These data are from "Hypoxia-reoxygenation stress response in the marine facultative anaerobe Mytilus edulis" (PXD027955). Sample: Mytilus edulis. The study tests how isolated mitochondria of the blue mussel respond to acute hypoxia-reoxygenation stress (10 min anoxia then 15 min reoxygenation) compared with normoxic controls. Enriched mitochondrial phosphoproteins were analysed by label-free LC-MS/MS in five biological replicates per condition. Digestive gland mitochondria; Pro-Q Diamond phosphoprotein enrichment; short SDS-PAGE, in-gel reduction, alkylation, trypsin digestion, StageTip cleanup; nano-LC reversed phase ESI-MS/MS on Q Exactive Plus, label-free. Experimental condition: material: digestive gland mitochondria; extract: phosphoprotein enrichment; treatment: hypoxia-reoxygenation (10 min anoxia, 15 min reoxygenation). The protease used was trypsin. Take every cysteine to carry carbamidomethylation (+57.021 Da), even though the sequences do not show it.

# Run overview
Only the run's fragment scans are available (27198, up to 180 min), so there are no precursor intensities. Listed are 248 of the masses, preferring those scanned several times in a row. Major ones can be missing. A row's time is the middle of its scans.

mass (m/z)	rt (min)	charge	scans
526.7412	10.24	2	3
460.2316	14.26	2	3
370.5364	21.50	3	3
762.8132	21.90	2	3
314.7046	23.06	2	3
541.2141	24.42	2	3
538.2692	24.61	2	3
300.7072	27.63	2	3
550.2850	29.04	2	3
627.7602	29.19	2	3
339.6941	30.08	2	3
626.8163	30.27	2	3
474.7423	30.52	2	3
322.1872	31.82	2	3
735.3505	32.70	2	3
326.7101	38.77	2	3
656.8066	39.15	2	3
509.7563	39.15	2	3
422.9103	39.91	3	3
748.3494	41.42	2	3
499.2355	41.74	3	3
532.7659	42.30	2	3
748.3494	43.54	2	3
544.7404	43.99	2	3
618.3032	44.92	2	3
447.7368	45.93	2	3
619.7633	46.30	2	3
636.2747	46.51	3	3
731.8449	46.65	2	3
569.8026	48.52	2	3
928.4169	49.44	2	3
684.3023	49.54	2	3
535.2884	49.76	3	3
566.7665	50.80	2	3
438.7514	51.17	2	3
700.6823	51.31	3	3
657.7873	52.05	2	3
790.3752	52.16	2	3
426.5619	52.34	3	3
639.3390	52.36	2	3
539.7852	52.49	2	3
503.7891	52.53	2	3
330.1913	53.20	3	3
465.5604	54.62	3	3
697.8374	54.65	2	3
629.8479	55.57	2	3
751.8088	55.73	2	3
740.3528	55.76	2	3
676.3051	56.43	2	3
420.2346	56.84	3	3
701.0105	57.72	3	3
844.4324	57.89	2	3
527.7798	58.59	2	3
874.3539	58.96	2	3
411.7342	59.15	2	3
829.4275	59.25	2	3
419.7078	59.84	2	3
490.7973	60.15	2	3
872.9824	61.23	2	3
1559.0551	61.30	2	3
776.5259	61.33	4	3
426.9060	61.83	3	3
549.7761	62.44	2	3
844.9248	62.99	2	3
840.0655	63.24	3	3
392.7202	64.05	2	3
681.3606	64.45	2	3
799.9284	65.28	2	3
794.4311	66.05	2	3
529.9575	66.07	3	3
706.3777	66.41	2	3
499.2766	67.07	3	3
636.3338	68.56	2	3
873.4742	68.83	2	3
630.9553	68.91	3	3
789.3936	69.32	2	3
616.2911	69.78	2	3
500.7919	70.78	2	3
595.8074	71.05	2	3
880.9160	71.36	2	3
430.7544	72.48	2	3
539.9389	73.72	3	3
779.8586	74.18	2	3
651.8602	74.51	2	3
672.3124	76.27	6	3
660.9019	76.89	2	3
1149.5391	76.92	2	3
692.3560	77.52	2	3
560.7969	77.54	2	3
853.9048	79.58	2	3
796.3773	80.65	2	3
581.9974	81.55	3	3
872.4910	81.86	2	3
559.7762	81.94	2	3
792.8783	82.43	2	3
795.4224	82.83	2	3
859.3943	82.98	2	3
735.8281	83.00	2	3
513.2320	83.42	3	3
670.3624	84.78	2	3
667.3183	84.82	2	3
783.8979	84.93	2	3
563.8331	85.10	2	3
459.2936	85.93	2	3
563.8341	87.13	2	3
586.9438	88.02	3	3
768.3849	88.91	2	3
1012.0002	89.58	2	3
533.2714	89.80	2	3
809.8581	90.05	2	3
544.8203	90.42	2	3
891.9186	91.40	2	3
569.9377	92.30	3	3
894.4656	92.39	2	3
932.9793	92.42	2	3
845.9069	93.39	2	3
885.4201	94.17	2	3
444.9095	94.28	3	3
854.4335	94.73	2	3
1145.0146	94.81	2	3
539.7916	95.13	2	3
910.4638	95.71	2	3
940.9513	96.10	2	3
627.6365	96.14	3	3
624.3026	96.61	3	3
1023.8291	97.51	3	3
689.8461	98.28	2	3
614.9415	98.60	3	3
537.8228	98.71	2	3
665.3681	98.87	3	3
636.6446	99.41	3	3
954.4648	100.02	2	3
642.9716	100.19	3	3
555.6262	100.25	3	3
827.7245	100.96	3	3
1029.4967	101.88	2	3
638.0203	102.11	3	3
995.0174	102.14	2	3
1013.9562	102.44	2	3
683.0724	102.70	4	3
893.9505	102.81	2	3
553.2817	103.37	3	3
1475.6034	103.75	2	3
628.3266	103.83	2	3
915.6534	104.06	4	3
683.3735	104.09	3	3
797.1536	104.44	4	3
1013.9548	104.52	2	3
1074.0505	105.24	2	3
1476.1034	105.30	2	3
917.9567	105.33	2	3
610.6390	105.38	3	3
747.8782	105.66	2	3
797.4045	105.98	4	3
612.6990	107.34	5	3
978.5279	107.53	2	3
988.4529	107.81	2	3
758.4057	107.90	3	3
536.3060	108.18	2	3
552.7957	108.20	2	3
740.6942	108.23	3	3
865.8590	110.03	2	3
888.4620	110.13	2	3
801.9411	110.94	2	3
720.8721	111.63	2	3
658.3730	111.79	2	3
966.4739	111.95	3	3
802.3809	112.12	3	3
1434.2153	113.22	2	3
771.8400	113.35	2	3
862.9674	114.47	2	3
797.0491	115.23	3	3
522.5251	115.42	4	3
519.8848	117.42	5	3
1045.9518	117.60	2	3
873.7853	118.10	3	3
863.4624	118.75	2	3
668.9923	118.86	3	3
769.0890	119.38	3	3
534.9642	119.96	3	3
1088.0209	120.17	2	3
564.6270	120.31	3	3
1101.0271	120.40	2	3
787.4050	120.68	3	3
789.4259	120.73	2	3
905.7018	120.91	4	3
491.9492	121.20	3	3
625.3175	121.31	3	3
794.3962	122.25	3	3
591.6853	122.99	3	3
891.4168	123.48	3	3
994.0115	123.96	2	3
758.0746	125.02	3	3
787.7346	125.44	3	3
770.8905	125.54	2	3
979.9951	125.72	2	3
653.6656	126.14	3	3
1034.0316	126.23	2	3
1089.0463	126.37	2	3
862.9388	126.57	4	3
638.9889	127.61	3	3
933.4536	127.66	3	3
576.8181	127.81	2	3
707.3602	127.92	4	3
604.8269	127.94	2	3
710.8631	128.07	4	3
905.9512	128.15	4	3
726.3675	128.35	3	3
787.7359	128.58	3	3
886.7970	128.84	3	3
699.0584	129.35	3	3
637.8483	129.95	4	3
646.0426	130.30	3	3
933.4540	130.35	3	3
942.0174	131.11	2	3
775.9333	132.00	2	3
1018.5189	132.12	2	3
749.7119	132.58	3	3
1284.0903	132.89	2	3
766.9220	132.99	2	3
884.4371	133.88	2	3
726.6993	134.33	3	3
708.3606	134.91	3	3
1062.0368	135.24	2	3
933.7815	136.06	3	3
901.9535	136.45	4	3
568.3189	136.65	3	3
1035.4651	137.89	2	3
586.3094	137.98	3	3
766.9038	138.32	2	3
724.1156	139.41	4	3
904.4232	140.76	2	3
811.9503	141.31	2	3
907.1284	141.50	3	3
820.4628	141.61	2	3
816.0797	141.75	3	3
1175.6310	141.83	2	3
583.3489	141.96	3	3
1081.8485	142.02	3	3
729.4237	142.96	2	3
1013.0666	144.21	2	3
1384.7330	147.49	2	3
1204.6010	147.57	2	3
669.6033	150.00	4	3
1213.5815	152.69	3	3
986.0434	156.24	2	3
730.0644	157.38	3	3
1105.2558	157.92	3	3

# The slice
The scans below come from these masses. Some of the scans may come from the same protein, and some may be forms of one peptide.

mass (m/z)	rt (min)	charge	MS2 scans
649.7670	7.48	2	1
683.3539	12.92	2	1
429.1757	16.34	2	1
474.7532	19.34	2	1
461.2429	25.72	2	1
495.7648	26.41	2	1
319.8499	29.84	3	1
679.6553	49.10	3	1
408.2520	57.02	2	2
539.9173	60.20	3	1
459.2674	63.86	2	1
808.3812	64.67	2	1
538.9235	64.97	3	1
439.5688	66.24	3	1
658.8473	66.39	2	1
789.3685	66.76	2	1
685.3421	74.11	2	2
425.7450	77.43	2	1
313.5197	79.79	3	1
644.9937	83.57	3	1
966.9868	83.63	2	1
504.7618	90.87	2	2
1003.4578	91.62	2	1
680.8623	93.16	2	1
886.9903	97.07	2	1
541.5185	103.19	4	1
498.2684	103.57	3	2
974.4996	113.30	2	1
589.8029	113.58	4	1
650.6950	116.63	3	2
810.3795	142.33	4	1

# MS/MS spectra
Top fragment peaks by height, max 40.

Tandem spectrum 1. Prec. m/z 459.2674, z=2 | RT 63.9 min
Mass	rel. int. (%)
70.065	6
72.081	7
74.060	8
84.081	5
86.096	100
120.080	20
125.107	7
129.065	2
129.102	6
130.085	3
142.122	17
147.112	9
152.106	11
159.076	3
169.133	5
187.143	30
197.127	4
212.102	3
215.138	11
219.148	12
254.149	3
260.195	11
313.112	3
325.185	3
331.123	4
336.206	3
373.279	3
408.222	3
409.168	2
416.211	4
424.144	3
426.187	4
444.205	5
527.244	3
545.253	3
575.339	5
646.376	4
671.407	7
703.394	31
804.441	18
Possible sequences:
  LTGADSLLK 99%
From: ATP1B (MEDL_63627, A0A8S3V676)
Fragment annotation:
| m/z | ion |
|---|---|
| 147.11 | y1 |
| 260.20 | y2 |
| 373.28 | y3 |
| 575.34 | y5 |
| 646.38 | y6 |
| 703.39 | y7 |
| 804.44 | y8 |
| 215.14 | b2 |
| 545.25 | b6 |
| 129.10 | y1-H2O |
| 130.09 | y1-NH3 |
| 197.13 | b2-H2O |
| 254.15 | b3-H2O |
| 325.19 | b4-H2O |
| 527.24 | b6-H2O |
| 187.14 | a2 |
| 129.07 | internal GA |
| 159.08 | internal TG |
| 331.12 | internal GADS |
| 74.06 | imm T |
| 84.08 | imm K-NH3 |
| 86.10 | imm L/I |

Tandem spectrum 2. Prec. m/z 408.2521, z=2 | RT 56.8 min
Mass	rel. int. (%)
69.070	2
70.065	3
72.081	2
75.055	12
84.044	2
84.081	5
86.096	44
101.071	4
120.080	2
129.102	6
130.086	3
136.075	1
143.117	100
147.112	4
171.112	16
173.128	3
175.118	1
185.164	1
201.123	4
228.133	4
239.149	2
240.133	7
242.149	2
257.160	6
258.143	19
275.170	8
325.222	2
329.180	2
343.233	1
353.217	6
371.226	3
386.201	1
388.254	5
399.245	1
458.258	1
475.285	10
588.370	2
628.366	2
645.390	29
Possible sequences:
  GIGLSLQK 80%
  GLGLSLQK 15%
From: DUOX (MEDL_49121, A0A8S3TS27)
Fragment annotation (best match):
| m/z | ion |
|---|---|
| 147.11 | y1 |
| 275.17 | y2 |
| 388.25 | y3 |
| 475.29 | y4 |
| 588.37 | y5 |
| 645.39 | y6 |
| 171.11 | b2 |
| 228.13 | b3 |
| 129.10 | y1-H2O |
| 130.09 | y1-NH3 |
| 257.16 | y2-H2O |
| 258.14 | y2-NH3 |
| 371.23 | y3-NH3 |
| 458.26 | y4-NH3 |
| 628.37 | y6-NH3 |
| 143.12 | a2 |
| 399.25 | precursor-H2O++ |
| 173.13 | internal LS-CO |
| 201.12 | internal LS |
| 242.15 | internal LQ |
| 329.18 | internal SLQ |
| 84.04 | imm Q-NH3 |
| 84.08 | imm K-NH3 |
| 86.10 | imm L/I |
| 101.07 | imm Q |

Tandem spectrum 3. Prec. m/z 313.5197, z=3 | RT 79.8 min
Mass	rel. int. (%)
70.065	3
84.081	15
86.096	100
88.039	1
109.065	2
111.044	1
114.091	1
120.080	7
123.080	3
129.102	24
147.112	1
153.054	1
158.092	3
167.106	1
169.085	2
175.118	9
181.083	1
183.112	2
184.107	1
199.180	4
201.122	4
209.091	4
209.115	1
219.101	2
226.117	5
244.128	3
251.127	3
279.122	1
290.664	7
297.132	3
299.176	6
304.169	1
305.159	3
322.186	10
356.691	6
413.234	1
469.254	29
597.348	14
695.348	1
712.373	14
Possible sequences:
  LLDKFFR 99%
From: DUOX (MEDL_49121, A0A8S3TS27)
Fragment annotation:
| m/z | ion |
|---|---|
| 175.12 | y1 |
| 322.19 | y2 |
| 469.25 | y3 |
| 597.35 | y4 |
| 299.18 | y4++ |
| 712.37 | y5 |
| 356.69 | y5++ |
| 413.23 | y6++ |
| 158.09 | y1-NH3 |
| 305.16 | y2-NH3 |
| 290.66 | y4-NH3++ |
| 695.35 | y5-NH3 |
| 199.18 | a2 |
| 244.13 | internal DK |
| 84.08 | imm K-NH3 |
| 86.10 | imm L/I |
| 88.04 | imm D |
| 120.08 | imm F |

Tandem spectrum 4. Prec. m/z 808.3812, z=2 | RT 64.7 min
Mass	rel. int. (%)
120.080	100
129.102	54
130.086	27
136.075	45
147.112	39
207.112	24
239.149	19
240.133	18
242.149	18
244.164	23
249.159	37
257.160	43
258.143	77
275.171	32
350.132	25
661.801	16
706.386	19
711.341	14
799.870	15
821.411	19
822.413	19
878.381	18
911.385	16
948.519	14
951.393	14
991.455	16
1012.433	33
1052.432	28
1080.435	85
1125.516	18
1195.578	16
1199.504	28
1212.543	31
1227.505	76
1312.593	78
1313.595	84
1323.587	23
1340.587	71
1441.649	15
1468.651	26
Possible sequences:
  FSDAMDRQEFIQK at M+1 99%
From: DUOX (MEDL_49121, A0A8S3TS27)
Fragment annotation:
| m/z | ion |
|---|---|
| 147.11 | y1 |
| 275.17 | y2 |
| 948.52 | y7 |
| 350.13 | b3 |
| 951.39 | b8 |
| 1080.44 | b9 |
| 1227.51 | b10 |
| 1340.59 | b11 |
| 1468.65 | b12 |
| 129.10 | y1-H2O |
| 130.09 | y1-NH3 |
| 257.16 | y2-H2O |
| 258.14 | y2-NH3 |
| 207.11 | a2 |
| 1199.50 | a10 |
| 1312.59 | a11 |
| 242.15 | internal IQ |
| 120.08 | imm F |
| 1313.60 | a11 isotope |

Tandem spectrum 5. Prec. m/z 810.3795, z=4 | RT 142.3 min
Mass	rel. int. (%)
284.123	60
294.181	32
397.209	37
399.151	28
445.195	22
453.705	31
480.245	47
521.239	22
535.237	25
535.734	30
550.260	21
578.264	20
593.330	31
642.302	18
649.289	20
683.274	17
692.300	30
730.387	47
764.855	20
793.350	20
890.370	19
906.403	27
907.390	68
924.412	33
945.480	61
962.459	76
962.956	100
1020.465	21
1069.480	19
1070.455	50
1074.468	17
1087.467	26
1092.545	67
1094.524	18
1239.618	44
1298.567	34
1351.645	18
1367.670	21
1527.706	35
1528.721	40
Possible sequences:
  QIDTHNTNYIDPGELCQFFSQHLGEFK 90%
From: EF-hand domain-containing protein (MEDL_61897, A0A8S3UX55)
Fragment annotation:
| m/z | ion |
|---|---|
| 294.18 | y2 |
| 480.25 | y4 |
| 593.33 | y5 |
| 730.39 | y6 |
| 945.48 | y8 |
| 1092.55 | y9 |
| 1239.62 | y10 |
| 1367.67 | y11 |
| 1527.71 | y12 |
| 962.46 | y16++ |
| 924.41 | b8 |
| 1087.47 | b9 |
| 578.26 | b5-NH3 |
| 692.30 | b6-NH3 |
| 793.35 | b7-NH3 |
| 906.40 | b8-H2O |
| 907.39 | b8-NH3 |
| 453.71 | b8-H2O++ |
| 1069.48 | b9-H2O |
| 1070.46 | b9-NH3 |
| 535.24 | b9-H2O++ |
| 535.73 | b9-NH3++ |
| 1298.57 | b11-NH3 |
| 649.29 | b11-H2O++ |
| 284.12 | internal PGE |
| 397.21 | internal PGEL |
| 399.15 | internal DPGE |
| 962.96 | y16++ isotope |
| 1528.72 | y12 isotope |

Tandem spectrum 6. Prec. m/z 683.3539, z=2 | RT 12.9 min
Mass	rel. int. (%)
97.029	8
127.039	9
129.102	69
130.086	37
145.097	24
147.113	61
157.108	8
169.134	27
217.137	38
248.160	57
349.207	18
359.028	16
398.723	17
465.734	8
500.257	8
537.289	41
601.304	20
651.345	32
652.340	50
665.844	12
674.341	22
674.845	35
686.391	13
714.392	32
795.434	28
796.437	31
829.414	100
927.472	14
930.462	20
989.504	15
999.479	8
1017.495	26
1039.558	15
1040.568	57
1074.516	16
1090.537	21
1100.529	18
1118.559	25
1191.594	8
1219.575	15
Possible sequences:
  RQNTTIDTSTTK 99%
From: non-specific serine/threonine protein kinase (MEDL_43254, A0A8S3TAA1)
Fragment annotation:
| m/z | ion |
|---|---|
| 147.11 | y1 |
| 248.16 | y2 |
| 349.21 | y3 |
| 537.29 | y5 |
| 500.26 | b4 |
| 601.30 | b5 |
| 714.39 | b6 |
| 829.41 | b7 |
| 930.46 | b8 |
| 465.73 | b8++ |
| 1017.50 | b9 |
| 129.10 | y1-H2O |
| 130.09 | y1-NH3 |
| 1191.59 | y11-H2O |
| 999.48 | b9-H2O |
| 1100.53 | b10-H2O |
| 686.39 | a6 |
| 989.50 | a9 |
| 674.34 | precursor-H2O++ |
| 674.85 | precursor-NH3++ |

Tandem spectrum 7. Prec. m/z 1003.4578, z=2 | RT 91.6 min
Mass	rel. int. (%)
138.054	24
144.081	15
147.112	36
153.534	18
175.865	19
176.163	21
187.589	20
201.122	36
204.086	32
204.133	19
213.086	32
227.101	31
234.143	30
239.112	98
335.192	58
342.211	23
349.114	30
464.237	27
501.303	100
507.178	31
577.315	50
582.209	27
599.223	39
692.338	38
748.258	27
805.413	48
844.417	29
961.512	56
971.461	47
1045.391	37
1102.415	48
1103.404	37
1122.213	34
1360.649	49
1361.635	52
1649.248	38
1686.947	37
Possible sequences:
  HTNMDAM(ox)DLGVLDIETSK 98%
From: DUOX (MEDL_49121, A0A8S3TS27)
Fragment annotation:
| m/z | ion |
|---|---|
| 147.11 | y1 |
| 234.14 | y2 |
| 335.19 | y3 |
| 464.24 | y4 |
| 577.32 | y5 |
| 692.34 | y6 |
| 805.41 | y7 |
| 961.51 | y9 |
| 239.11 | b2 |
| 599.22 | b5 |
| 1045.39 | b9 |
| 1102.42 | b10 |
| 971.46 | precursor-CH4SO++ |

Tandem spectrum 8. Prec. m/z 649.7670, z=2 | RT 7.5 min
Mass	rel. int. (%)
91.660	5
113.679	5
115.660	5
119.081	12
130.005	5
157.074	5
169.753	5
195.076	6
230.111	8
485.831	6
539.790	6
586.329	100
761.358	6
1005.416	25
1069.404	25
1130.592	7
Possible sequences:
  TQDESSM(ox)NTNR 60%
From: non-specific serine/threonine protein kinase (MEDL_43254, A0A8S3TAA1), if the peptide is right
Fragment annotation:
| m/z | ion |
|---|---|
| 1069.40 | y9 |
| 230.11 | b2 |
| 761.36 | y7-CH4SO |

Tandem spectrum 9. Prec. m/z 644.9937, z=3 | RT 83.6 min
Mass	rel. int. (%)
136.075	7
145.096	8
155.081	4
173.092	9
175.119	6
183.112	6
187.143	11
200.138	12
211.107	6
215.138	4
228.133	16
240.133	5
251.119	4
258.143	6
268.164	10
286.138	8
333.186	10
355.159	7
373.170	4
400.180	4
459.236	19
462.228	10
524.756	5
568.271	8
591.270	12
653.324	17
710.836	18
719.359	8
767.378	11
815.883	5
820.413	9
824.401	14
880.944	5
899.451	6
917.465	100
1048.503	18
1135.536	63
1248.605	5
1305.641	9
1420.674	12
Possible sequences:
  ATLNLDGISMPTKEEGTR 99%
From: DUOX (MEDL_49121, A0A8S3TS27)
Fragment annotation:
| m/z | ion |
|---|---|
| 175.12 | y1 |
| 333.19 | y3 |
| 462.23 | y4 |
| 591.27 | y5 |
| 719.36 | y6 |
| 820.41 | y7 |
| 917.47 | y8 |
| 459.24 | y8++ |
| 1048.50 | y9 |
| 524.76 | y9++ |
| 1135.54 | y10 |
| 568.27 | y10++ |
| 1305.64 | y12 |
| 653.32 | y12++ |
| 1420.67 | y13 |
| 710.84 | y13++ |
| 767.38 | y14++ |
| 824.40 | y15++ |
| 880.94 | y16++ |
| 173.09 | b2 |
| 899.45 | y8-H2O |
| 815.88 | y15-NH3++ |
| 155.08 | b2-H2O |
| 268.16 | b3-H2O |
| 145.10 | a2 |
| 187.14 | internal TL-CO |
| 200.14 | internal LN-CO |
| 215.14 | internal TL |
| 228.13 | internal LN |
| 240.13 | internal KE-H2O |
| 258.14 | internal KE |
| 286.14 | internal LDG |
| 373.17 | internal DGIS |
| 400.18 | internal NLDG |

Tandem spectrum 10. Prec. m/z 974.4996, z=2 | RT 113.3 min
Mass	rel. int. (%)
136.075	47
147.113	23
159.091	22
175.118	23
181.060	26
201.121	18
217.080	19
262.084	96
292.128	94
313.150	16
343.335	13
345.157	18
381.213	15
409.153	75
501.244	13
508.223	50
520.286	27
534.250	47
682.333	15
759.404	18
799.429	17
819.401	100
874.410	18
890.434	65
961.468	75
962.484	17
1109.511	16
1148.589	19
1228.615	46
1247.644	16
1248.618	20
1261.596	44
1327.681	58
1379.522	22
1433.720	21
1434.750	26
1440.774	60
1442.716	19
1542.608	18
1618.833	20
Possible sequences:
  NM(ox)FVLVDADKTGFISFK 99%
From: DUOX (MEDL_49121, A0A8S3TS27)
Fragment annotation:
| m/z | ion |
|---|---|
| 147.11 | y1 |
| 381.21 | y3 |
| 799.43 | y7 |
| 1228.62 | y11 |
| 1327.68 | y12 |
| 1440.77 | y13 |
| 262.08 | b2 |
| 409.15 | b3 |
| 508.22 | b4 |
| 345.16 | b3-CH4SO |
| 819.40 | b15-NH3++ |

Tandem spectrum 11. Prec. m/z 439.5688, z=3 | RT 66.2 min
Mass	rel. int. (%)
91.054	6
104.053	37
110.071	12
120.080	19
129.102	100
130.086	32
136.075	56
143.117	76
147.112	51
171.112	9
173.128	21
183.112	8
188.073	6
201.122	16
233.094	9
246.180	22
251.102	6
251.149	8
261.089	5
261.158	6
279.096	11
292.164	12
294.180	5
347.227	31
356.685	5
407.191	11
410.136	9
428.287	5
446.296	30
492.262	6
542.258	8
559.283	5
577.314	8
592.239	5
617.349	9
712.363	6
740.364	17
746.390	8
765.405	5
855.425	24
Possible sequences:
  GLYKDYMVTVK 99%
From: ATP1B (MEDL_63627, A0A8S3V676)
Fragment annotation:
| m/z | ion |
|---|---|
| 147.11 | y1 |
| 246.18 | y2 |
| 347.23 | y3 |
| 446.30 | y4 |
| 855.43 | y7 |
| 492.26 | y8++ |
| 171.11 | b2 |
| 740.36 | b6 |
| 129.10 | y1-H2O |
| 130.09 | y1-NH3 |
| 428.29 | y4-H2O |
| 559.28 | b5-H2O |
| 143.12 | a2 |
| 712.36 | a6 |
| 173.13 | internal VT-CO |
| 183.11 | internal VT-H2O |
| 201.12 | internal VT |
| 251.10 | internal DY-CO |
| 279.10 | internal DY |
| 292.16 | internal YK |
| 407.19 | internal YKD |
| 410.14 | internal DYM |
| 104.05 | imm M |
| 136.08 | imm Y |

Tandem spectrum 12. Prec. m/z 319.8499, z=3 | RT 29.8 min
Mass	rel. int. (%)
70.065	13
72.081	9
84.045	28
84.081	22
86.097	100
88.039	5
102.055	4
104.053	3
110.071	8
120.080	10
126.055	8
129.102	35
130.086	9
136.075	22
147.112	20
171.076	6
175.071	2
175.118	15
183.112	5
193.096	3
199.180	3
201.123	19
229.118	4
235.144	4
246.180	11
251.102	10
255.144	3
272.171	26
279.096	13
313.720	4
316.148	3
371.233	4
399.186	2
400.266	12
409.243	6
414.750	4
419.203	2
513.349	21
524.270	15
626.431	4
Possible sequences:
  ESDILKPR 99%
From: non-specific serine/threonine protein kinase (MEDL_43254, A0A8S3TAA1)
Fragment annotation:
| m/z | ion |
|---|---|
| 175.12 | y1 |
| 272.17 | y2 |
| 400.27 | y3 |
| 513.35 | y4 |
| 626.43 | y5 |
| 313.72 | y5++ |
| 371.23 | y6++ |
| 414.75 | y7++ |
| 255.14 | y2-NH3 |
| 102.06 | a1 |
| 201.12 | internal DI-CO |
| 229.12 | internal DI |
| 316.15 | internal SDI |
| 70.07 | imm P |
| 84.05 | imm E-H2O |
| 84.08 | imm K-NH3 |
| 86.10 | imm L/I |
| 88.04 | imm D |

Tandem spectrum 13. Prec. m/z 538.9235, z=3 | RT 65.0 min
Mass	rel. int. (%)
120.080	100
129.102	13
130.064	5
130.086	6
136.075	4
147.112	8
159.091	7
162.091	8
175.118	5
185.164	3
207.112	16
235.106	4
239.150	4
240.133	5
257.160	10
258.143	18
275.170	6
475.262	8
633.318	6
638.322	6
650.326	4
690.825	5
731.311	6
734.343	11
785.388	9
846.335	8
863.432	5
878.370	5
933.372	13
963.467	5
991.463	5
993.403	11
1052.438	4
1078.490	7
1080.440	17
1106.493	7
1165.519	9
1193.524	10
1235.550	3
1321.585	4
Possible sequences:
  FSDAMDRQEFIQK 99%
From: DUOX (MEDL_49121, A0A8S3TS27)
Fragment annotation:
| m/z | ion |
|---|---|
| 147.11 | y1 |
| 275.17 | y2 |
| 633.32 | y10++ |
| 690.83 | y11++ |
| 734.34 | y12++ |
| 235.11 | b2 |
| 1080.44 | b9 |
| 129.10 | y1-H2O |
| 130.09 | y1-NH3 |
| 257.16 | y2-H2O |
| 258.14 | y2-NH3 |
| 933.37 | b8-H2O |
| 207.11 | a2 |
| 1052.44 | a9 |
| 120.08 | imm F |

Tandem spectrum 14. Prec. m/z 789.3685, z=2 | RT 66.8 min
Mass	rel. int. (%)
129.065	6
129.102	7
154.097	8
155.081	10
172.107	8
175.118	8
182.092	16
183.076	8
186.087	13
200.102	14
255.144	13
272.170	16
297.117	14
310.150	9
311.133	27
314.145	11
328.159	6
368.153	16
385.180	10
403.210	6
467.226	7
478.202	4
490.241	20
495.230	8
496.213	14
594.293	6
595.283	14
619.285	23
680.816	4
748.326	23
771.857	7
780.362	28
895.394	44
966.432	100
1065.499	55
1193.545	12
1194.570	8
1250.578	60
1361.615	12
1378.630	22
Possible sequences:
  QAQLNGDSSLTDNSK 60%
From: KLF8_12 (MEDL_60840, A0A8S3UYR6), if the peptide is right
Fragment annotation:
| m/z | ion |
|---|---|
| 966.43 | y9 |
| 1250.58 | y12 |
| 1378.63 | y13 |
| 200.10 | b2 |
| 328.16 | b3 |
| 129.10 | y1-H2O |
| 1361.62 | y13-NH3 |
| 680.82 | y13-H2O++ |
| 182.09 | b2-H2O |
| 183.08 | b2-NH3 |
| 310.15 | b3-H2O |
| 311.13 | b3-NH3 |
| 594.29 | b6-H2O |
| 595.28 | b6-NH3 |
| 172.11 | a2 |
| 780.36 | precursor-H2O++ |

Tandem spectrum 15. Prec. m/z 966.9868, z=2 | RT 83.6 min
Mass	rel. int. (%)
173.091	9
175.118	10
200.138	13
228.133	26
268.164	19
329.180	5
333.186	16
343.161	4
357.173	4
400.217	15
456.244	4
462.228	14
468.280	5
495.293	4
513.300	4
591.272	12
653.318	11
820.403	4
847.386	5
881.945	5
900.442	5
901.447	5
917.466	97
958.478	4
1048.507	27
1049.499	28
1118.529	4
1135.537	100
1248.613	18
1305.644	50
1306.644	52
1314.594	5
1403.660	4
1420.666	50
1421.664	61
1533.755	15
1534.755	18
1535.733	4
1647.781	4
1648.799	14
Same neutral mass as scan 9, at another charge and at about the same time. Recurring here: that scan's y5, y7, y8, y9, y10, y12, y12++ and y13.
Possible sequences:
  ATLNLDGISMPTKEEGTR 99%
From: DUOX (MEDL_49121, A0A8S3TS27)
Fragment annotation:
| m/z | ion |
|---|---|
| 175.12 | y1 |
| 333.19 | y3 |
| 462.23 | y4 |
| 591.27 | y5 |
| 820.40 | y7 |
| 917.47 | y8 |
| 1048.51 | y9 |
| 1135.54 | y10 |
| 1248.61 | y11 |
| 1305.64 | y12 |
| 653.32 | y12++ |
| 1420.67 | y13 |
| 1533.76 | y14 |
| 1647.78 | y15 |
| 173.09 | b2 |
| 400.22 | b4 |
| 513.30 | b5 |
| 900.44 | y8-NH3 |
| 1403.66 | y13-NH3 |
| 268.16 | b3-H2O |
| 495.29 | b5-H2O |
| 958.48 | precursor-NH3++ |
| 200.14 | internal LN-CO |
| 228.13 | internal LN |
| 329.18 | internal TLN |
| 343.16 | internal NLD |
| 456.24 | internal LNLD |
| 901.45 | y8-NH3 isotope |
| 1306.64 | y12 isotope |
| 1421.66 | y13 isotope |
| 1534.76 | y14 isotope |

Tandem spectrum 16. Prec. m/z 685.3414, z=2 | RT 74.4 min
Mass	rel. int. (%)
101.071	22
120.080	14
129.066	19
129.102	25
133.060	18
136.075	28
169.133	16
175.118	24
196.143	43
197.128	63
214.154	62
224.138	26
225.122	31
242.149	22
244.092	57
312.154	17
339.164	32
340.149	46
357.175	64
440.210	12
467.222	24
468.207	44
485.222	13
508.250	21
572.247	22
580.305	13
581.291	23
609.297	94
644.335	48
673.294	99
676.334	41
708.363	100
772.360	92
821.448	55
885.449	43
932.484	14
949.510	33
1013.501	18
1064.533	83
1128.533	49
Possible sequences:
  QLDQLVTSM(ox)YR 99%
From: DUOX (MEDL_49121, A0A8S3TS27)
Fragment annotation:
| m/z | ion |
|---|---|
| 175.12 | y1 |
| 485.22 | y3 |
| 572.25 | y4 |
| 673.29 | y5 |
| 772.36 | y6 |
| 885.45 | y7 |
| 1013.50 | y8 |
| 1128.53 | y9 |
| 242.15 | b2 |
| 357.18 | b3 |
| 508.25 | y4-CH4SO |
| 609.30 | y5-CH4SO |
| 708.36 | y6-CH4SO |
| 821.45 | y7-CH4SO |
| 949.51 | y8-CH4SO |
| 1064.53 | y9-CH4SO |
| 224.14 | b2-H2O |
| 225.12 | b2-NH3 |
| 339.16 | b3-H2O |
| 340.15 | b3-NH3 |
| 467.22 | b4-H2O |
| 468.21 | b4-NH3 |
| 580.31 | b5-H2O |
| 581.29 | b5-NH3 |
| 101.07 | a1 |
| 214.15 | a2 |
| 676.33 | precursor-H2O++ |
| 244.09 | internal DQ |
| 136.08 | imm Y |

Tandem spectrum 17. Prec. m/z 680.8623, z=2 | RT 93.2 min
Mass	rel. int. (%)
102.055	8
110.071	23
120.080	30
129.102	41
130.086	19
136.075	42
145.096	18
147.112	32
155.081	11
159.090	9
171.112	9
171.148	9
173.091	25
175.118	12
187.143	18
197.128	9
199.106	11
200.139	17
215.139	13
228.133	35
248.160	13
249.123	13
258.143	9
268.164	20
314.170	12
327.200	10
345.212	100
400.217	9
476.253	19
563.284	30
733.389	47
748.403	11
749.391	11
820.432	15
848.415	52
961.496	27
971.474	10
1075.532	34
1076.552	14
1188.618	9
Against scan 15, this peptide measures about 572.25 Da lighter. Recurring here: scan 15's b2 and b4. Shifted by that mass: that scan's y7 to 248.16 (y2 here), y8 to 345.21 (y3 here), y9 to 476.25 (y4 here), y10 to 563.28 (y5 here), y12 to 733.39 (y7 here).
Possible sequences:
  ATLNLDGISMPTK 99%
From: DUOX (MEDL_49121, A0A8S3TS27)
Fragment annotation:
| m/z | ion |
|---|---|
| 147.11 | y1 |
| 248.16 | y2 |
| 345.21 | y3 |
| 476.25 | y4 |
| 563.28 | y5 |
| 733.39 | y7 |
| 848.42 | y8 |
| 961.50 | y9 |
| 1075.53 | y10 |
| 1188.62 | y11 |
| 173.09 | b2 |
| 400.22 | b4 |
| 129.10 | y1-H2O |
| 130.09 | y1-NH3 |
| 327.20 | y3-H2O |
| 155.08 | b2-H2O |
| 268.16 | b3-H2O |
| 145.10 | a2 |
| 171.11 | internal GI |
| 187.14 | internal TL-CO |
| 197.13 | internal TL-H2O |
| 199.11 | internal PT |
| 200.14 | internal LN-CO |
| 215.14 | internal TL |
| 228.13 | internal LN |
| 258.14 | internal GIS |

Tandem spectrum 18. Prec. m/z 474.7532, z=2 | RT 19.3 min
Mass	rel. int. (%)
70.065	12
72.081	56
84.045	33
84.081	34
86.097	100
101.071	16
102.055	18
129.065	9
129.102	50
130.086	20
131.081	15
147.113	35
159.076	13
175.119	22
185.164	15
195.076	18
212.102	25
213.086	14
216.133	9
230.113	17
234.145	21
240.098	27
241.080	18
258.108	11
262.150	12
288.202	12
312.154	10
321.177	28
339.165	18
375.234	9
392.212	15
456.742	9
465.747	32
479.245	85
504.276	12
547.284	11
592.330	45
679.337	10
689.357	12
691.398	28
Possible sequences:
  QEVISASSK 99%
From: Small ribosomal subunit protein RACK1 (MEDL_12380, A0A8S3QRJ7)
Fragment annotation:
| m/z | ion |
|---|---|
| 147.11 | y1 |
| 234.15 | y2 |
| 321.18 | y3 |
| 392.21 | y4 |
| 479.25 | y5 |
| 592.33 | y6 |
| 691.40 | y7 |
| 258.11 | b2 |
| 129.10 | y1-H2O |
| 130.09 | y1-NH3 |
| 216.13 | y2-H2O |
| 240.10 | b2-H2O |
| 241.08 | b2-NH3 |
| 339.17 | b3-H2O |
| 101.07 | a1 |
| 230.11 | a2 |
| 465.75 | precursor-H2O++ |
| 131.08 | internal SA-CO |
| 159.08 | internal SA |
| 72.08 | imm V |
| 84.05 | imm E-H2O |
| 84.08 | imm K-NH3 |
| 86.10 | imm L/I |
| 102.06 | imm E |

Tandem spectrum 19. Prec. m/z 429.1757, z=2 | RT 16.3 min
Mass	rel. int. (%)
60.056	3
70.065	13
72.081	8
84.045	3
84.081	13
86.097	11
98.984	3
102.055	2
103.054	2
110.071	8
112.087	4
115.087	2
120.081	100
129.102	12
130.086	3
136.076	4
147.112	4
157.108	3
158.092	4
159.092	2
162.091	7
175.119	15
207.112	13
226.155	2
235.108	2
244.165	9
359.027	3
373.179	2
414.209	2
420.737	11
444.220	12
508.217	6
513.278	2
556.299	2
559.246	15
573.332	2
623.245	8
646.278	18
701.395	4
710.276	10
Possible sequences:
  FSDAM(ox)DR 99%
From: DUOX (MEDL_49121, A0A8S3TS27)
Fragment annotation:
| m/z | ion |
|---|---|
| 175.12 | y1 |
| 508.22 | y4 |
| 623.25 | y5 |
| 710.28 | y6 |
| 235.11 | b2 |
| 157.11 | y1-H2O |
| 158.09 | y1-NH3 |
| 373.18 | y3-CH4SO |
| 444.22 | y4-CH4SO |
| 559.25 | y5-CH4SO |
| 646.28 | y6-CH4SO |
| 207.11 | a2 |
| 112.09 | imm R-NH3 |
| 120.08 | imm F |
Likely co-fragmented peptide: RQEVLGR (2+), giving b3 414.21, b4 513.28, y5 573.33, y6 701.40

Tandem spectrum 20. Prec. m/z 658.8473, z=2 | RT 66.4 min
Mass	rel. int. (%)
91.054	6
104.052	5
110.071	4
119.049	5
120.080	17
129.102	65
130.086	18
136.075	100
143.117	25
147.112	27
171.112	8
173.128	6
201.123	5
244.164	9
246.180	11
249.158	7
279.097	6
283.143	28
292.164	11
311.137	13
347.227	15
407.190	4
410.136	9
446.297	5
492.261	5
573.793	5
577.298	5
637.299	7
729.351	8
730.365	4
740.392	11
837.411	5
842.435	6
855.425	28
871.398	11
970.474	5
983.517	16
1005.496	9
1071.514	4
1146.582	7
Same neutral mass as scan 11, in a different charge state and at about the same time. Shared peaks include scan 11's b2, y1, y2, y3, y4, y7 and y8++.
Possible sequences:
  GLYKDYMVTVK 99%
From: ATP1B (MEDL_63627, A0A8S3V676)
Fragment annotation:
| m/z | ion |
|---|---|
| 147.11 | y1 |
| 246.18 | y2 |
| 347.23 | y3 |
| 446.30 | y4 |
| 740.39 | y6 |
| 855.43 | y7 |
| 983.52 | y8 |
| 492.26 | y8++ |
| 1146.58 | y9 |
| 573.79 | y9++ |
| 171.11 | b2 |
| 577.30 | b5 |
| 871.40 | b7 |
| 970.47 | b8 |
| 1071.51 | b9 |
| 129.10 | y1-H2O |
| 130.09 | y1-NH3 |
| 837.41 | y7-H2O |
| 143.12 | a2 |
| 173.13 | internal VT-CO |
| 201.12 | internal VT |
| 279.10 | internal DY |
| 292.16 | internal YK |
| 407.19 | internal YKD |
| 410.14 | internal DYM |
| 104.05 | imm M |
| 136.08 | imm Y |

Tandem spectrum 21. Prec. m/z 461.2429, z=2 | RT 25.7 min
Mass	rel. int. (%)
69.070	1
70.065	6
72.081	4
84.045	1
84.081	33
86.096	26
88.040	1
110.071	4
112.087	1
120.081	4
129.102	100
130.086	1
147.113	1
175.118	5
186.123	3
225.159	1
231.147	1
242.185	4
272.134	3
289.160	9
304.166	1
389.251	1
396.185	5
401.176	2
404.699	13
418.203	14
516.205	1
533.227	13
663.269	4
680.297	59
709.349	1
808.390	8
Possible sequences:
  IKFDENR 99%
From: DUOX (MEDL_49121, A0A8S3TS27)
Fragment annotation:
| m/z | ion |
|---|---|
| 175.12 | y1 |
| 289.16 | y2 |
| 418.20 | y3 |
| 533.23 | y4 |
| 680.30 | y5 |
| 808.39 | y6 |
| 404.70 | y6++ |
| 242.19 | b2 |
| 389.25 | b3 |
| 272.13 | y2-NH3 |
| 401.18 | y3-NH3 |
| 516.21 | y4-NH3 |
| 663.27 | y5-NH3 |
| 396.19 | y6-NH3++ |
| 225.16 | b2-NH3 |
| 84.05 | imm E-H2O |
| 84.08 | imm K-NH3 |
| 86.10 | imm L/I |
| 88.04 | imm D |
| 112.09 | imm R-NH3 |
| 120.08 | imm F |

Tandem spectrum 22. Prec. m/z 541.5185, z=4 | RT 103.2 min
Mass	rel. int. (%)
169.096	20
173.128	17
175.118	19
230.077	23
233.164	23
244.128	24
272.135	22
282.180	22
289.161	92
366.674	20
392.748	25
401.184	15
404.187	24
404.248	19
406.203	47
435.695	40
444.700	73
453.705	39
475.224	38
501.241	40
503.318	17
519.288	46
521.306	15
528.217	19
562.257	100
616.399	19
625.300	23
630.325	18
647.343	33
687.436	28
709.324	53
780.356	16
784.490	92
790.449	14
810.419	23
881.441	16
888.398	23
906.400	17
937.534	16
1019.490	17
Possible sequences:
  LFDNHDKDVLSVAFSADNR 90%
From: Small ribosomal subunit protein RACK1 (MEDL_12380, A0A8S3QRJ7)
Fragment annotation:
| m/z | ion |
|---|---|
| 175.12 | y1 |
| 289.16 | y2 |
| 404.19 | y3 |
| 475.22 | y4 |
| 562.26 | y5 |
| 709.32 | y6 |
| 780.36 | y7 |
| 272.14 | y2-NH3 |
| 233.16 | a2 |

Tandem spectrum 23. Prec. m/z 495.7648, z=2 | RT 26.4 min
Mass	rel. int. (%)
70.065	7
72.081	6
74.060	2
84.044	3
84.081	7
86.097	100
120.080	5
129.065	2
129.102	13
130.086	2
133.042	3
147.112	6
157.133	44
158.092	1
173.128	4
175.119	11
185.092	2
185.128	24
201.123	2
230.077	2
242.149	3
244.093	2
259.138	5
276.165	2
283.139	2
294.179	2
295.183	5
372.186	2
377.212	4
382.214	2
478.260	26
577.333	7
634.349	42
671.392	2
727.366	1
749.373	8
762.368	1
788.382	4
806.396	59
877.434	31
Possible sequences:
  LAGDGVTTTR 99%
From: DUOX (MEDL_49121, A0A8S3TS27)
Fragment annotation:
| m/z | ion |
|---|---|
| 175.12 | y1 |
| 276.17 | y2 |
| 377.21 | y3 |
| 478.26 | y4 |
| 577.33 | y5 |
| 634.35 | y6 |
| 749.37 | y7 |
| 806.40 | y8 |
| 877.43 | y9 |
| 185.13 | b2 |
| 242.15 | b3 |
| 158.09 | y1-NH3 |
| 259.14 | y2-NH3 |
| 788.38 | y8-H2O |
| 157.13 | a2 |
| 129.07 | internal AG |
| 173.13 | internal VT-CO |
| 201.12 | internal VT |
| 230.08 | internal GDG |
| 244.09 | internal AGD |
| 72.08 | imm V |
| 74.06 | imm T |
| 86.10 | imm L/I |

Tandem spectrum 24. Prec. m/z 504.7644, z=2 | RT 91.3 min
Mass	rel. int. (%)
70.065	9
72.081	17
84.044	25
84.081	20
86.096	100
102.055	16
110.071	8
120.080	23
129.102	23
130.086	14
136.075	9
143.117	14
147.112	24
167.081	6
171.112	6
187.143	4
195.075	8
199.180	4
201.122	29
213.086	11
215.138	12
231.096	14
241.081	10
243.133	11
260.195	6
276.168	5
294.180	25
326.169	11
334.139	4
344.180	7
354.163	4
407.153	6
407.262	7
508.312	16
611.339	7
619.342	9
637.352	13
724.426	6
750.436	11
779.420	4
Possible sequences:
  EELETLFK 99%
From: EF-hand domain-containing protein (MEDL_61897, A0A8S3UX55)
Fragment annotation:
| m/z | ion |
|---|---|
| 147.11 | y1 |
| 294.18 | y2 |
| 407.26 | y3 |
| 508.31 | y4 |
| 637.35 | y5 |
| 750.44 | y6 |
| 129.10 | y1-H2O |
| 130.09 | y1-NH3 |
| 276.17 | y2-H2O |
| 619.34 | y5-H2O |
| 241.08 | b2-H2O |
| 354.16 | b3-H2O |
| 102.06 | a1 |
| 231.10 | a2 |
| 344.18 | a3 |
| 187.14 | internal TL-CO |
| 215.14 | internal TL |
| 243.13 | internal EL |
| 84.04 | imm E-H2O |
| 84.08 | imm K-NH3 |
| 86.10 | imm L/I |
| 120.08 | imm F |

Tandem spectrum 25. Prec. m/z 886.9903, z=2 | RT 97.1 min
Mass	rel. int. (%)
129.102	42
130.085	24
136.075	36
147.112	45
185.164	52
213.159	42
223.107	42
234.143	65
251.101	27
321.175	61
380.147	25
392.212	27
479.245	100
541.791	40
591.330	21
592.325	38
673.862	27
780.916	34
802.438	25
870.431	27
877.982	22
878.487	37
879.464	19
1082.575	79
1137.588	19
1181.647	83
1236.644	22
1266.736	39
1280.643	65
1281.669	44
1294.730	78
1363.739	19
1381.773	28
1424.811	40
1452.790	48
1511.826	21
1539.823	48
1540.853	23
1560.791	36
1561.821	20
Compared with scan 18, the neutral mass is about 824.47 Da heavier. The peaks in common include that scan's y1, y2, y3, y4, y5 and y6. Moved by the same mass: that scan's b2 to 1082.58 (b9 here).
Possible sequences:
  IVVDELRQEVISASSK 99%
From: Small ribosomal subunit protein RACK1 (MEDL_12380, A0A8S3QRJ7)
Fragment annotation:
| m/z | ion |
|---|---|
| 147.11 | y1 |
| 234.14 | y2 |
| 321.18 | y3 |
| 392.21 | y4 |
| 479.25 | y5 |
| 592.33 | y6 |
| 673.86 | y12++ |
| 1560.79 | y14 |
| 780.92 | y14++ |
| 213.16 | b2 |
| 1082.58 | b9 |
| 541.79 | b9++ |
| 1181.65 | b10 |
| 591.33 | b10++ |
| 1294.73 | b11 |
| 1381.77 | b12 |
| 1452.79 | b13 |
| 1539.82 | b14 |
| 129.10 | y1-H2O |
| 130.09 | y1-NH3 |
| 802.44 | y8-H2O |
| 1363.74 | b12-H2O |
| 185.16 | a2 |
| 1266.74 | a11 |
| 1424.81 | a13 |
| 1511.83 | a14 |
| 877.98 | precursor-H2O++ |
| 878.49 | precursor-NH3++ |

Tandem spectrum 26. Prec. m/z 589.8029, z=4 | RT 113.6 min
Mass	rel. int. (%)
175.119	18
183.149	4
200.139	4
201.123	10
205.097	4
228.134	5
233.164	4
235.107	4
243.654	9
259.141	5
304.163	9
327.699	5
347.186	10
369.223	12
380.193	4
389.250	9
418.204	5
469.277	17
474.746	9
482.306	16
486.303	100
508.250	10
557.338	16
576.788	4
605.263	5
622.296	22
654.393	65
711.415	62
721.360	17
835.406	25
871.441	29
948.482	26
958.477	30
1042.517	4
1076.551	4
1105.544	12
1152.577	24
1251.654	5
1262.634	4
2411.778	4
Possible sequences:
  LEHQNVNLFGVFSCGPAPLTR 99%
From: DUOX (MEDL_49121, A0A8S3TS27)
Fragment annotation:
| m/z | ion |
|---|---|
| 175.12 | y1 |
| 389.25 | y3 |
| 486.30 | y4 |
| 243.65 | y4++ |
| 557.34 | y5 |
| 654.39 | y6 |
| 327.70 | y6++ |
| 711.42 | y7 |
| 871.44 | y8 |
| 958.48 | y9 |
| 1105.54 | y10 |
| 380.19 | b3 |
| 508.25 | b4 |
| 622.30 | b5 |
| 721.36 | b6 |
| 835.41 | b7 |
| 418.20 | b7++ |
| 948.48 | b8 |
| 474.75 | b8++ |
| 1152.58 | b10 |
| 576.79 | b10++ |
| 1251.65 | b11 |
| 259.14 | y2-NH3 |
| 469.28 | y4-NH3 |
| 605.26 | b5-NH3 |
| 200.14 | internal NL-CO |
| 205.10 | internal FG |
| 228.13 | internal NL |
| 235.11 | internal FS |
| 304.16 | internal FGV |

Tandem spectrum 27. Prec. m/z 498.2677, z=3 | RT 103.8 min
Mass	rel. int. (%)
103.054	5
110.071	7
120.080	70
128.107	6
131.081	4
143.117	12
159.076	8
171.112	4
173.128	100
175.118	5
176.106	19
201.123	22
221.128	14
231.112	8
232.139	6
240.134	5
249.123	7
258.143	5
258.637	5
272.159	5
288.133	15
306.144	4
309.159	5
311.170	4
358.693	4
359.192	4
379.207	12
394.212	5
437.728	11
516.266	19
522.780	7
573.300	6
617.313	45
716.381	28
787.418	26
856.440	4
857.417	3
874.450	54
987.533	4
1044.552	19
Possible sequences:
  SLFTGLSAVTHFGR 99%
From: DUOX (MEDL_49121, A0A8S3TS27)
Fragment annotation:
| m/z | ion |
|---|---|
| 175.12 | y1 |
| 232.14 | y2 |
| 379.21 | y3 |
| 516.27 | y4 |
| 258.64 | y4++ |
| 617.31 | y5 |
| 309.16 | y5++ |
| 716.38 | y6 |
| 358.69 | y6++ |
| 787.42 | y7 |
| 394.21 | y7++ |
| 874.45 | y8 |
| 437.73 | y8++ |
| 987.53 | y9 |
| 1044.55 | y10 |
| 522.78 | y10++ |
| 573.30 | y11++ |
| 201.12 | b2 |
| 856.44 | y8-H2O |
| 857.42 | y8-NH3 |
| 173.13 | a2 |
| 131.08 | internal TG-CO |
| 143.12 | internal GL-CO |
| 159.08 | internal TG |
| 171.11 | internal GL |
| 221.13 | internal FT-CO |
| 231.11 | internal FT-H2O |
| 240.13 | internal GLS-H2O |
| 249.12 | internal FT |
| 258.14 | internal GLS |
| 272.16 | internal TGL |
| 288.13 | internal FTG-H2O |
| 306.14 | internal FTG |
| 359.19 | internal TGLS |
| 110.07 | imm H |
| 120.08 | imm F |

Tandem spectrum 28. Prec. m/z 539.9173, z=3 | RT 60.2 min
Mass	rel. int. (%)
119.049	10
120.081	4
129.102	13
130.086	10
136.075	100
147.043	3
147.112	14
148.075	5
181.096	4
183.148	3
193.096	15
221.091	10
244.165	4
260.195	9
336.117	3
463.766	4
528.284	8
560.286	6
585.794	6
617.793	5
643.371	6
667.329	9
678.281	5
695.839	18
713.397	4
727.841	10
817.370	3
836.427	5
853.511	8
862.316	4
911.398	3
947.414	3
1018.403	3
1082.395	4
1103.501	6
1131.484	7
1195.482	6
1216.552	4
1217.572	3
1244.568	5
Possible sequences:
  YGYDEGRPCM(ox)LIK 99%
From: ATP1B (MEDL_63627, A0A8S3V676)
Fragment annotation:
| m/z | ion |
|---|---|
| 147.11 | y1 |
| 260.20 | y2 |
| 560.29 | y9++ |
| 617.79 | y10++ |
| 727.84 | y12++ |
| 221.09 | b2 |
| 129.10 | y1-H2O |
| 130.09 | y1-NH3 |
| 713.40 | y6-CH4SO |
| 528.28 | y9-CH4SO++ |
| 1217.57 | y10-NH3 |
| 585.79 | y10-CH4SO++ |
| 695.84 | y12-CH4SO++ |
| 193.10 | a2 |
| 336.12 | internal GYD |
| 136.08 | imm Y |

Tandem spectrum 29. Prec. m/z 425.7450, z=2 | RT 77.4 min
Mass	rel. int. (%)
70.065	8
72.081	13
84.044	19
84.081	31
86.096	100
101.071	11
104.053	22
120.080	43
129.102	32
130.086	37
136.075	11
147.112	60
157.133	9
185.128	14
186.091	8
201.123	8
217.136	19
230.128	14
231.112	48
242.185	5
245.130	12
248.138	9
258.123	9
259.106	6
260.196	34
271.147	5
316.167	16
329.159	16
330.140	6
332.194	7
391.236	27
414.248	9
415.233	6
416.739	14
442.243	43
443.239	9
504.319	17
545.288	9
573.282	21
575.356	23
Possible sequences:
  QFALMIK 99%
From: DUOX (MEDL_49121, A0A8S3TS27)
Fragment annotation:
| m/z | ion |
|---|---|
| 147.11 | y1 |
| 260.20 | y2 |
| 391.24 | y3 |
| 504.32 | y4 |
| 575.36 | y5 |
| 129.10 | y1-H2O |
| 130.09 | y1-NH3 |
| 242.19 | y2-H2O |
| 258.12 | b2-H2O |
| 259.11 | b2-NH3 |
| 329.16 | b3-H2O |
| 330.14 | b3-NH3 |
| 442.24 | b4-H2O |
| 573.28 | b5-H2O |
| 101.07 | a1 |
| 248.14 | a2 |
| 416.74 | precursor-H2O++ |
| 157.13 | internal AL-CO |
| 185.13 | internal AL |
| 217.14 | internal LM-CO |
| 245.13 | internal LM |
| 316.17 | internal ALM |
| 332.19 | internal FAL |
| 84.04 | imm Q-NH3 |
| 84.08 | imm K-NH3 |
| 86.10 | imm L/I |
| 104.05 | imm M |
| 120.08 | imm F |

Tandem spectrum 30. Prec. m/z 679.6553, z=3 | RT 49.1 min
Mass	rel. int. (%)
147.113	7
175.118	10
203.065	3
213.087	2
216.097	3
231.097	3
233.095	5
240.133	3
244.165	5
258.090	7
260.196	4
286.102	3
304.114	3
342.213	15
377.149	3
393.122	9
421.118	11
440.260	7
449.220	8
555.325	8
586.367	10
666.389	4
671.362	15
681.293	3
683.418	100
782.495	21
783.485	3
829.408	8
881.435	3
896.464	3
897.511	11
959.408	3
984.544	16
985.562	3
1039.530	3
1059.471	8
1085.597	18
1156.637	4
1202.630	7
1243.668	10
Possible sequences:
  GSMTNSTDSATSDVPSVRPK 99%
From: non-specific serine/threonine protein kinase (MEDL_43254, A0A8S3TAA1)
Fragment annotation:
| m/z | ion |
|---|---|
| 147.11 | y1 |
| 244.17 | y2 |
| 586.37 | y5 |
| 683.42 | y6 |
| 342.21 | y6++ |
| 782.50 | y7 |
| 897.51 | y8 |
| 984.54 | y9 |
| 1085.60 | y10 |
| 1156.64 | y11 |
| 1243.67 | y12 |
| 881.44 | y17++ |
| 377.15 | b4 |
| 666.39 | y6-NH3 |
| 440.26 | y8-H2O++ |
| 258.09 | b3-H2O |
| 203.07 | internal DS |
| 216.10 | internal TN |
| 233.10 | internal MT |
| 286.10 | internal STD-H2O |
| 304.11 | internal STD |

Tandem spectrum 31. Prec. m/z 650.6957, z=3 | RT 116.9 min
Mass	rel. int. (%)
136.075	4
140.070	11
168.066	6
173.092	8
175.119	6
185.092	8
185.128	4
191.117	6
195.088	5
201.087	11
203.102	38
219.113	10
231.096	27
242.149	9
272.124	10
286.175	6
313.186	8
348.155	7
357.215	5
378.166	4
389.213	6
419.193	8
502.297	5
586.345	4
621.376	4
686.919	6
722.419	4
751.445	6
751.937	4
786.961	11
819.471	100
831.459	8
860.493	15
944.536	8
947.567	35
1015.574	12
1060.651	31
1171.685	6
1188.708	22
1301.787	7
Possible sequences:
  TEFAEALQLKPTSLFVR 99%
From: DUOX (MEDL_49121, A0A8S3TS27)
Fragment annotation:
| m/z | ion |
|---|---|
| 175.12 | y1 |
| 621.38 | y5 |
| 722.42 | y6 |
| 819.47 | y7 |
| 947.57 | y8 |
| 1060.65 | y9 |
| 1188.71 | y10 |
| 1301.79 | y11 |
| 686.92 | y12++ |
| 751.45 | y13++ |
| 786.96 | y14++ |
| 860.49 | y15++ |
| 231.10 | b2 |
| 378.17 | b3 |
| 1171.69 | y10-NH3 |
| 586.35 | y10-NH3++ |
| 203.10 | a2 |
| 185.13 | internal AL |
| 191.12 | internal FA-CO |
| 201.09 | internal AE |
| 219.11 | internal FA |
| 242.15 | internal LQ |
| 272.12 | internal AEA |
| 313.19 | internal ALQ |
| 348.16 | internal EFA |
| 419.19 | internal FAEA |
Likely co-fragmented peptide: TAIAIDTIINQK (2+), giving b2 173.09, b3 286.18, b4 357.22, y3 389.21, y4 502.30, y7 831.46, y8 944.54, y9 1015.57

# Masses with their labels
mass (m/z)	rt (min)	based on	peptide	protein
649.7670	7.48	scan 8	TQDESSM(ox)NTNR (uncertain)	non-specific serine/threonine protein kinase (A0A8S3TAA1), if the peptide is right
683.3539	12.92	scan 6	RQNTTIDTSTTK	non-specific serine/threonine protein kinase (A0A8S3TAA1)
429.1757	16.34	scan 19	FSDAM(ox)DR	DUOX (A0A8S3TS27)
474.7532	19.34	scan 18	QEVISASSK	Small ribosomal subunit protein RACK1 (A0A8S3QRJ7)
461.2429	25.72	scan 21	IKFDENR	DUOX (A0A8S3TS27)
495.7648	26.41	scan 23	LAGDGVTTTR	DUOX (A0A8S3TS27)
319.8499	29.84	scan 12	ESDILKPR	non-specific serine/threonine protein kinase (A0A8S3TAA1)
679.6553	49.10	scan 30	GSMTNSTDSATSDVPSVRPK	non-specific serine/threonine protein kinase (A0A8S3TAA1)
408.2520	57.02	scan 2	GIGLSLQK (I or L uncertain)	DUOX (A0A8S3TS27)
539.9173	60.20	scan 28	YGYDEGRPCM(ox)LIK	ATP1B (A0A8S3V676)
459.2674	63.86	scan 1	LTGADSLLK	ATP1B (A0A8S3V676)
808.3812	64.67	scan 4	FSDAMDRQEFIQK at M+1	DUOX (A0A8S3TS27)
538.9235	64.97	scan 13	FSDAMDRQEFIQK	DUOX (A0A8S3TS27)
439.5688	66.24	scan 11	GLYKDYMVTVK	ATP1B (A0A8S3V676)
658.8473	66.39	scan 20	GLYKDYMVTVK	ATP1B (A0A8S3V676)
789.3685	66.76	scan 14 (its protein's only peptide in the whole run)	QAQLNGDSSLTDNSK (uncertain)	KLF8_12 (A0A8S3UYR6), if the peptide is right (rests on one peptide)
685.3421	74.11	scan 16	QLDQLVTSM(ox)YR	DUOX (A0A8S3TS27)
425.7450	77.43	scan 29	QFALMIK	DUOX (A0A8S3TS27)
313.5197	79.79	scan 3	LLDKFFR	DUOX (A0A8S3TS27)
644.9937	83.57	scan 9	ATLNLDGISMPTKEEGTR	DUOX (A0A8S3TS27)
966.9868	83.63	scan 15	ATLNLDGISMPTKEEGTR	DUOX (A0A8S3TS27)
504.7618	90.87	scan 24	EELETLFK	EF-hand domain-containing protein (A0A8S3UX55)
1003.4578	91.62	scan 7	HTNMDAM(ox)DLGVLDIETSK	DUOX (A0A8S3TS27)
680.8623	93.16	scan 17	ATLNLDGISMPTK	DUOX (A0A8S3TS27)
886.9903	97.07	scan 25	IVVDELRQEVISASSK	Small ribosomal subunit protein RACK1 (A0A8S3QRJ7)
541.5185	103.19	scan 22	LFDNHDKDVLSVAFSADNR	Small ribosomal subunit protein RACK1 (A0A8S3QRJ7)
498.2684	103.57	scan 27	SLFTGLSAVTHFGR	DUOX (A0A8S3TS27)
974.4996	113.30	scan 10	NM(ox)FVLVDADKTGFISFK	DUOX (A0A8S3TS27)
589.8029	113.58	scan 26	LEHQNVNLFGVFSCGPAPLTR	DUOX (A0A8S3TS27)
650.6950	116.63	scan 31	TEFAEALQLKPTSLFVR	DUOX (A0A8S3TS27)
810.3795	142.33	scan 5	QIDTHNTNYIDPGELCQFFSQHLGEFK	EF-hand domain-containing protein (A0A8S3UX55)

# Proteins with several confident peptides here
- Scans 1, 11, 20 and 28: 3 peptides of ATP1B (MEDL_63627, A0A8S3V676). These scans cover residues 72-80, 165-177 and 205-215 of its 226 residues.
- Scans 2, 3, 4, 7, 9, 10, 13, 15, 16, 17, 19, 21, 23, 26, 27, 29 and 31: 15 peptides of DUOX (MEDL_49121, A0A8S3TS27). These scans cover residues 181-187, 242-254, 261-268, 289-295, 304-321, 331-364, 401-407, 421-431, 462-479, 580-589, 983-996 and 1008-1028 of its 1052 residues.
- Scans 5 and 24: 2 peptides of EF-hand domain-containing protein (MEDL_61897, A0A8S3UX55). These scans cover residues 28-62 of its 311 residues.
- Scans 6, 12 and 30: 3 peptides of non-specific serine/threonine protein kinase (MEDL_43254, A0A8S3TAA1). These scans cover residues 485-496, 598-617 and 748-755 of its 852 residues. Scan 8 may belong here too.
- Scans 18, 22 and 25: 3 peptides of Small ribosomal subunit protein RACK1 (MEDL_12380, A0A8S3QRJ7). These scans cover residues 59-77 and 176-191 of its 206 residues.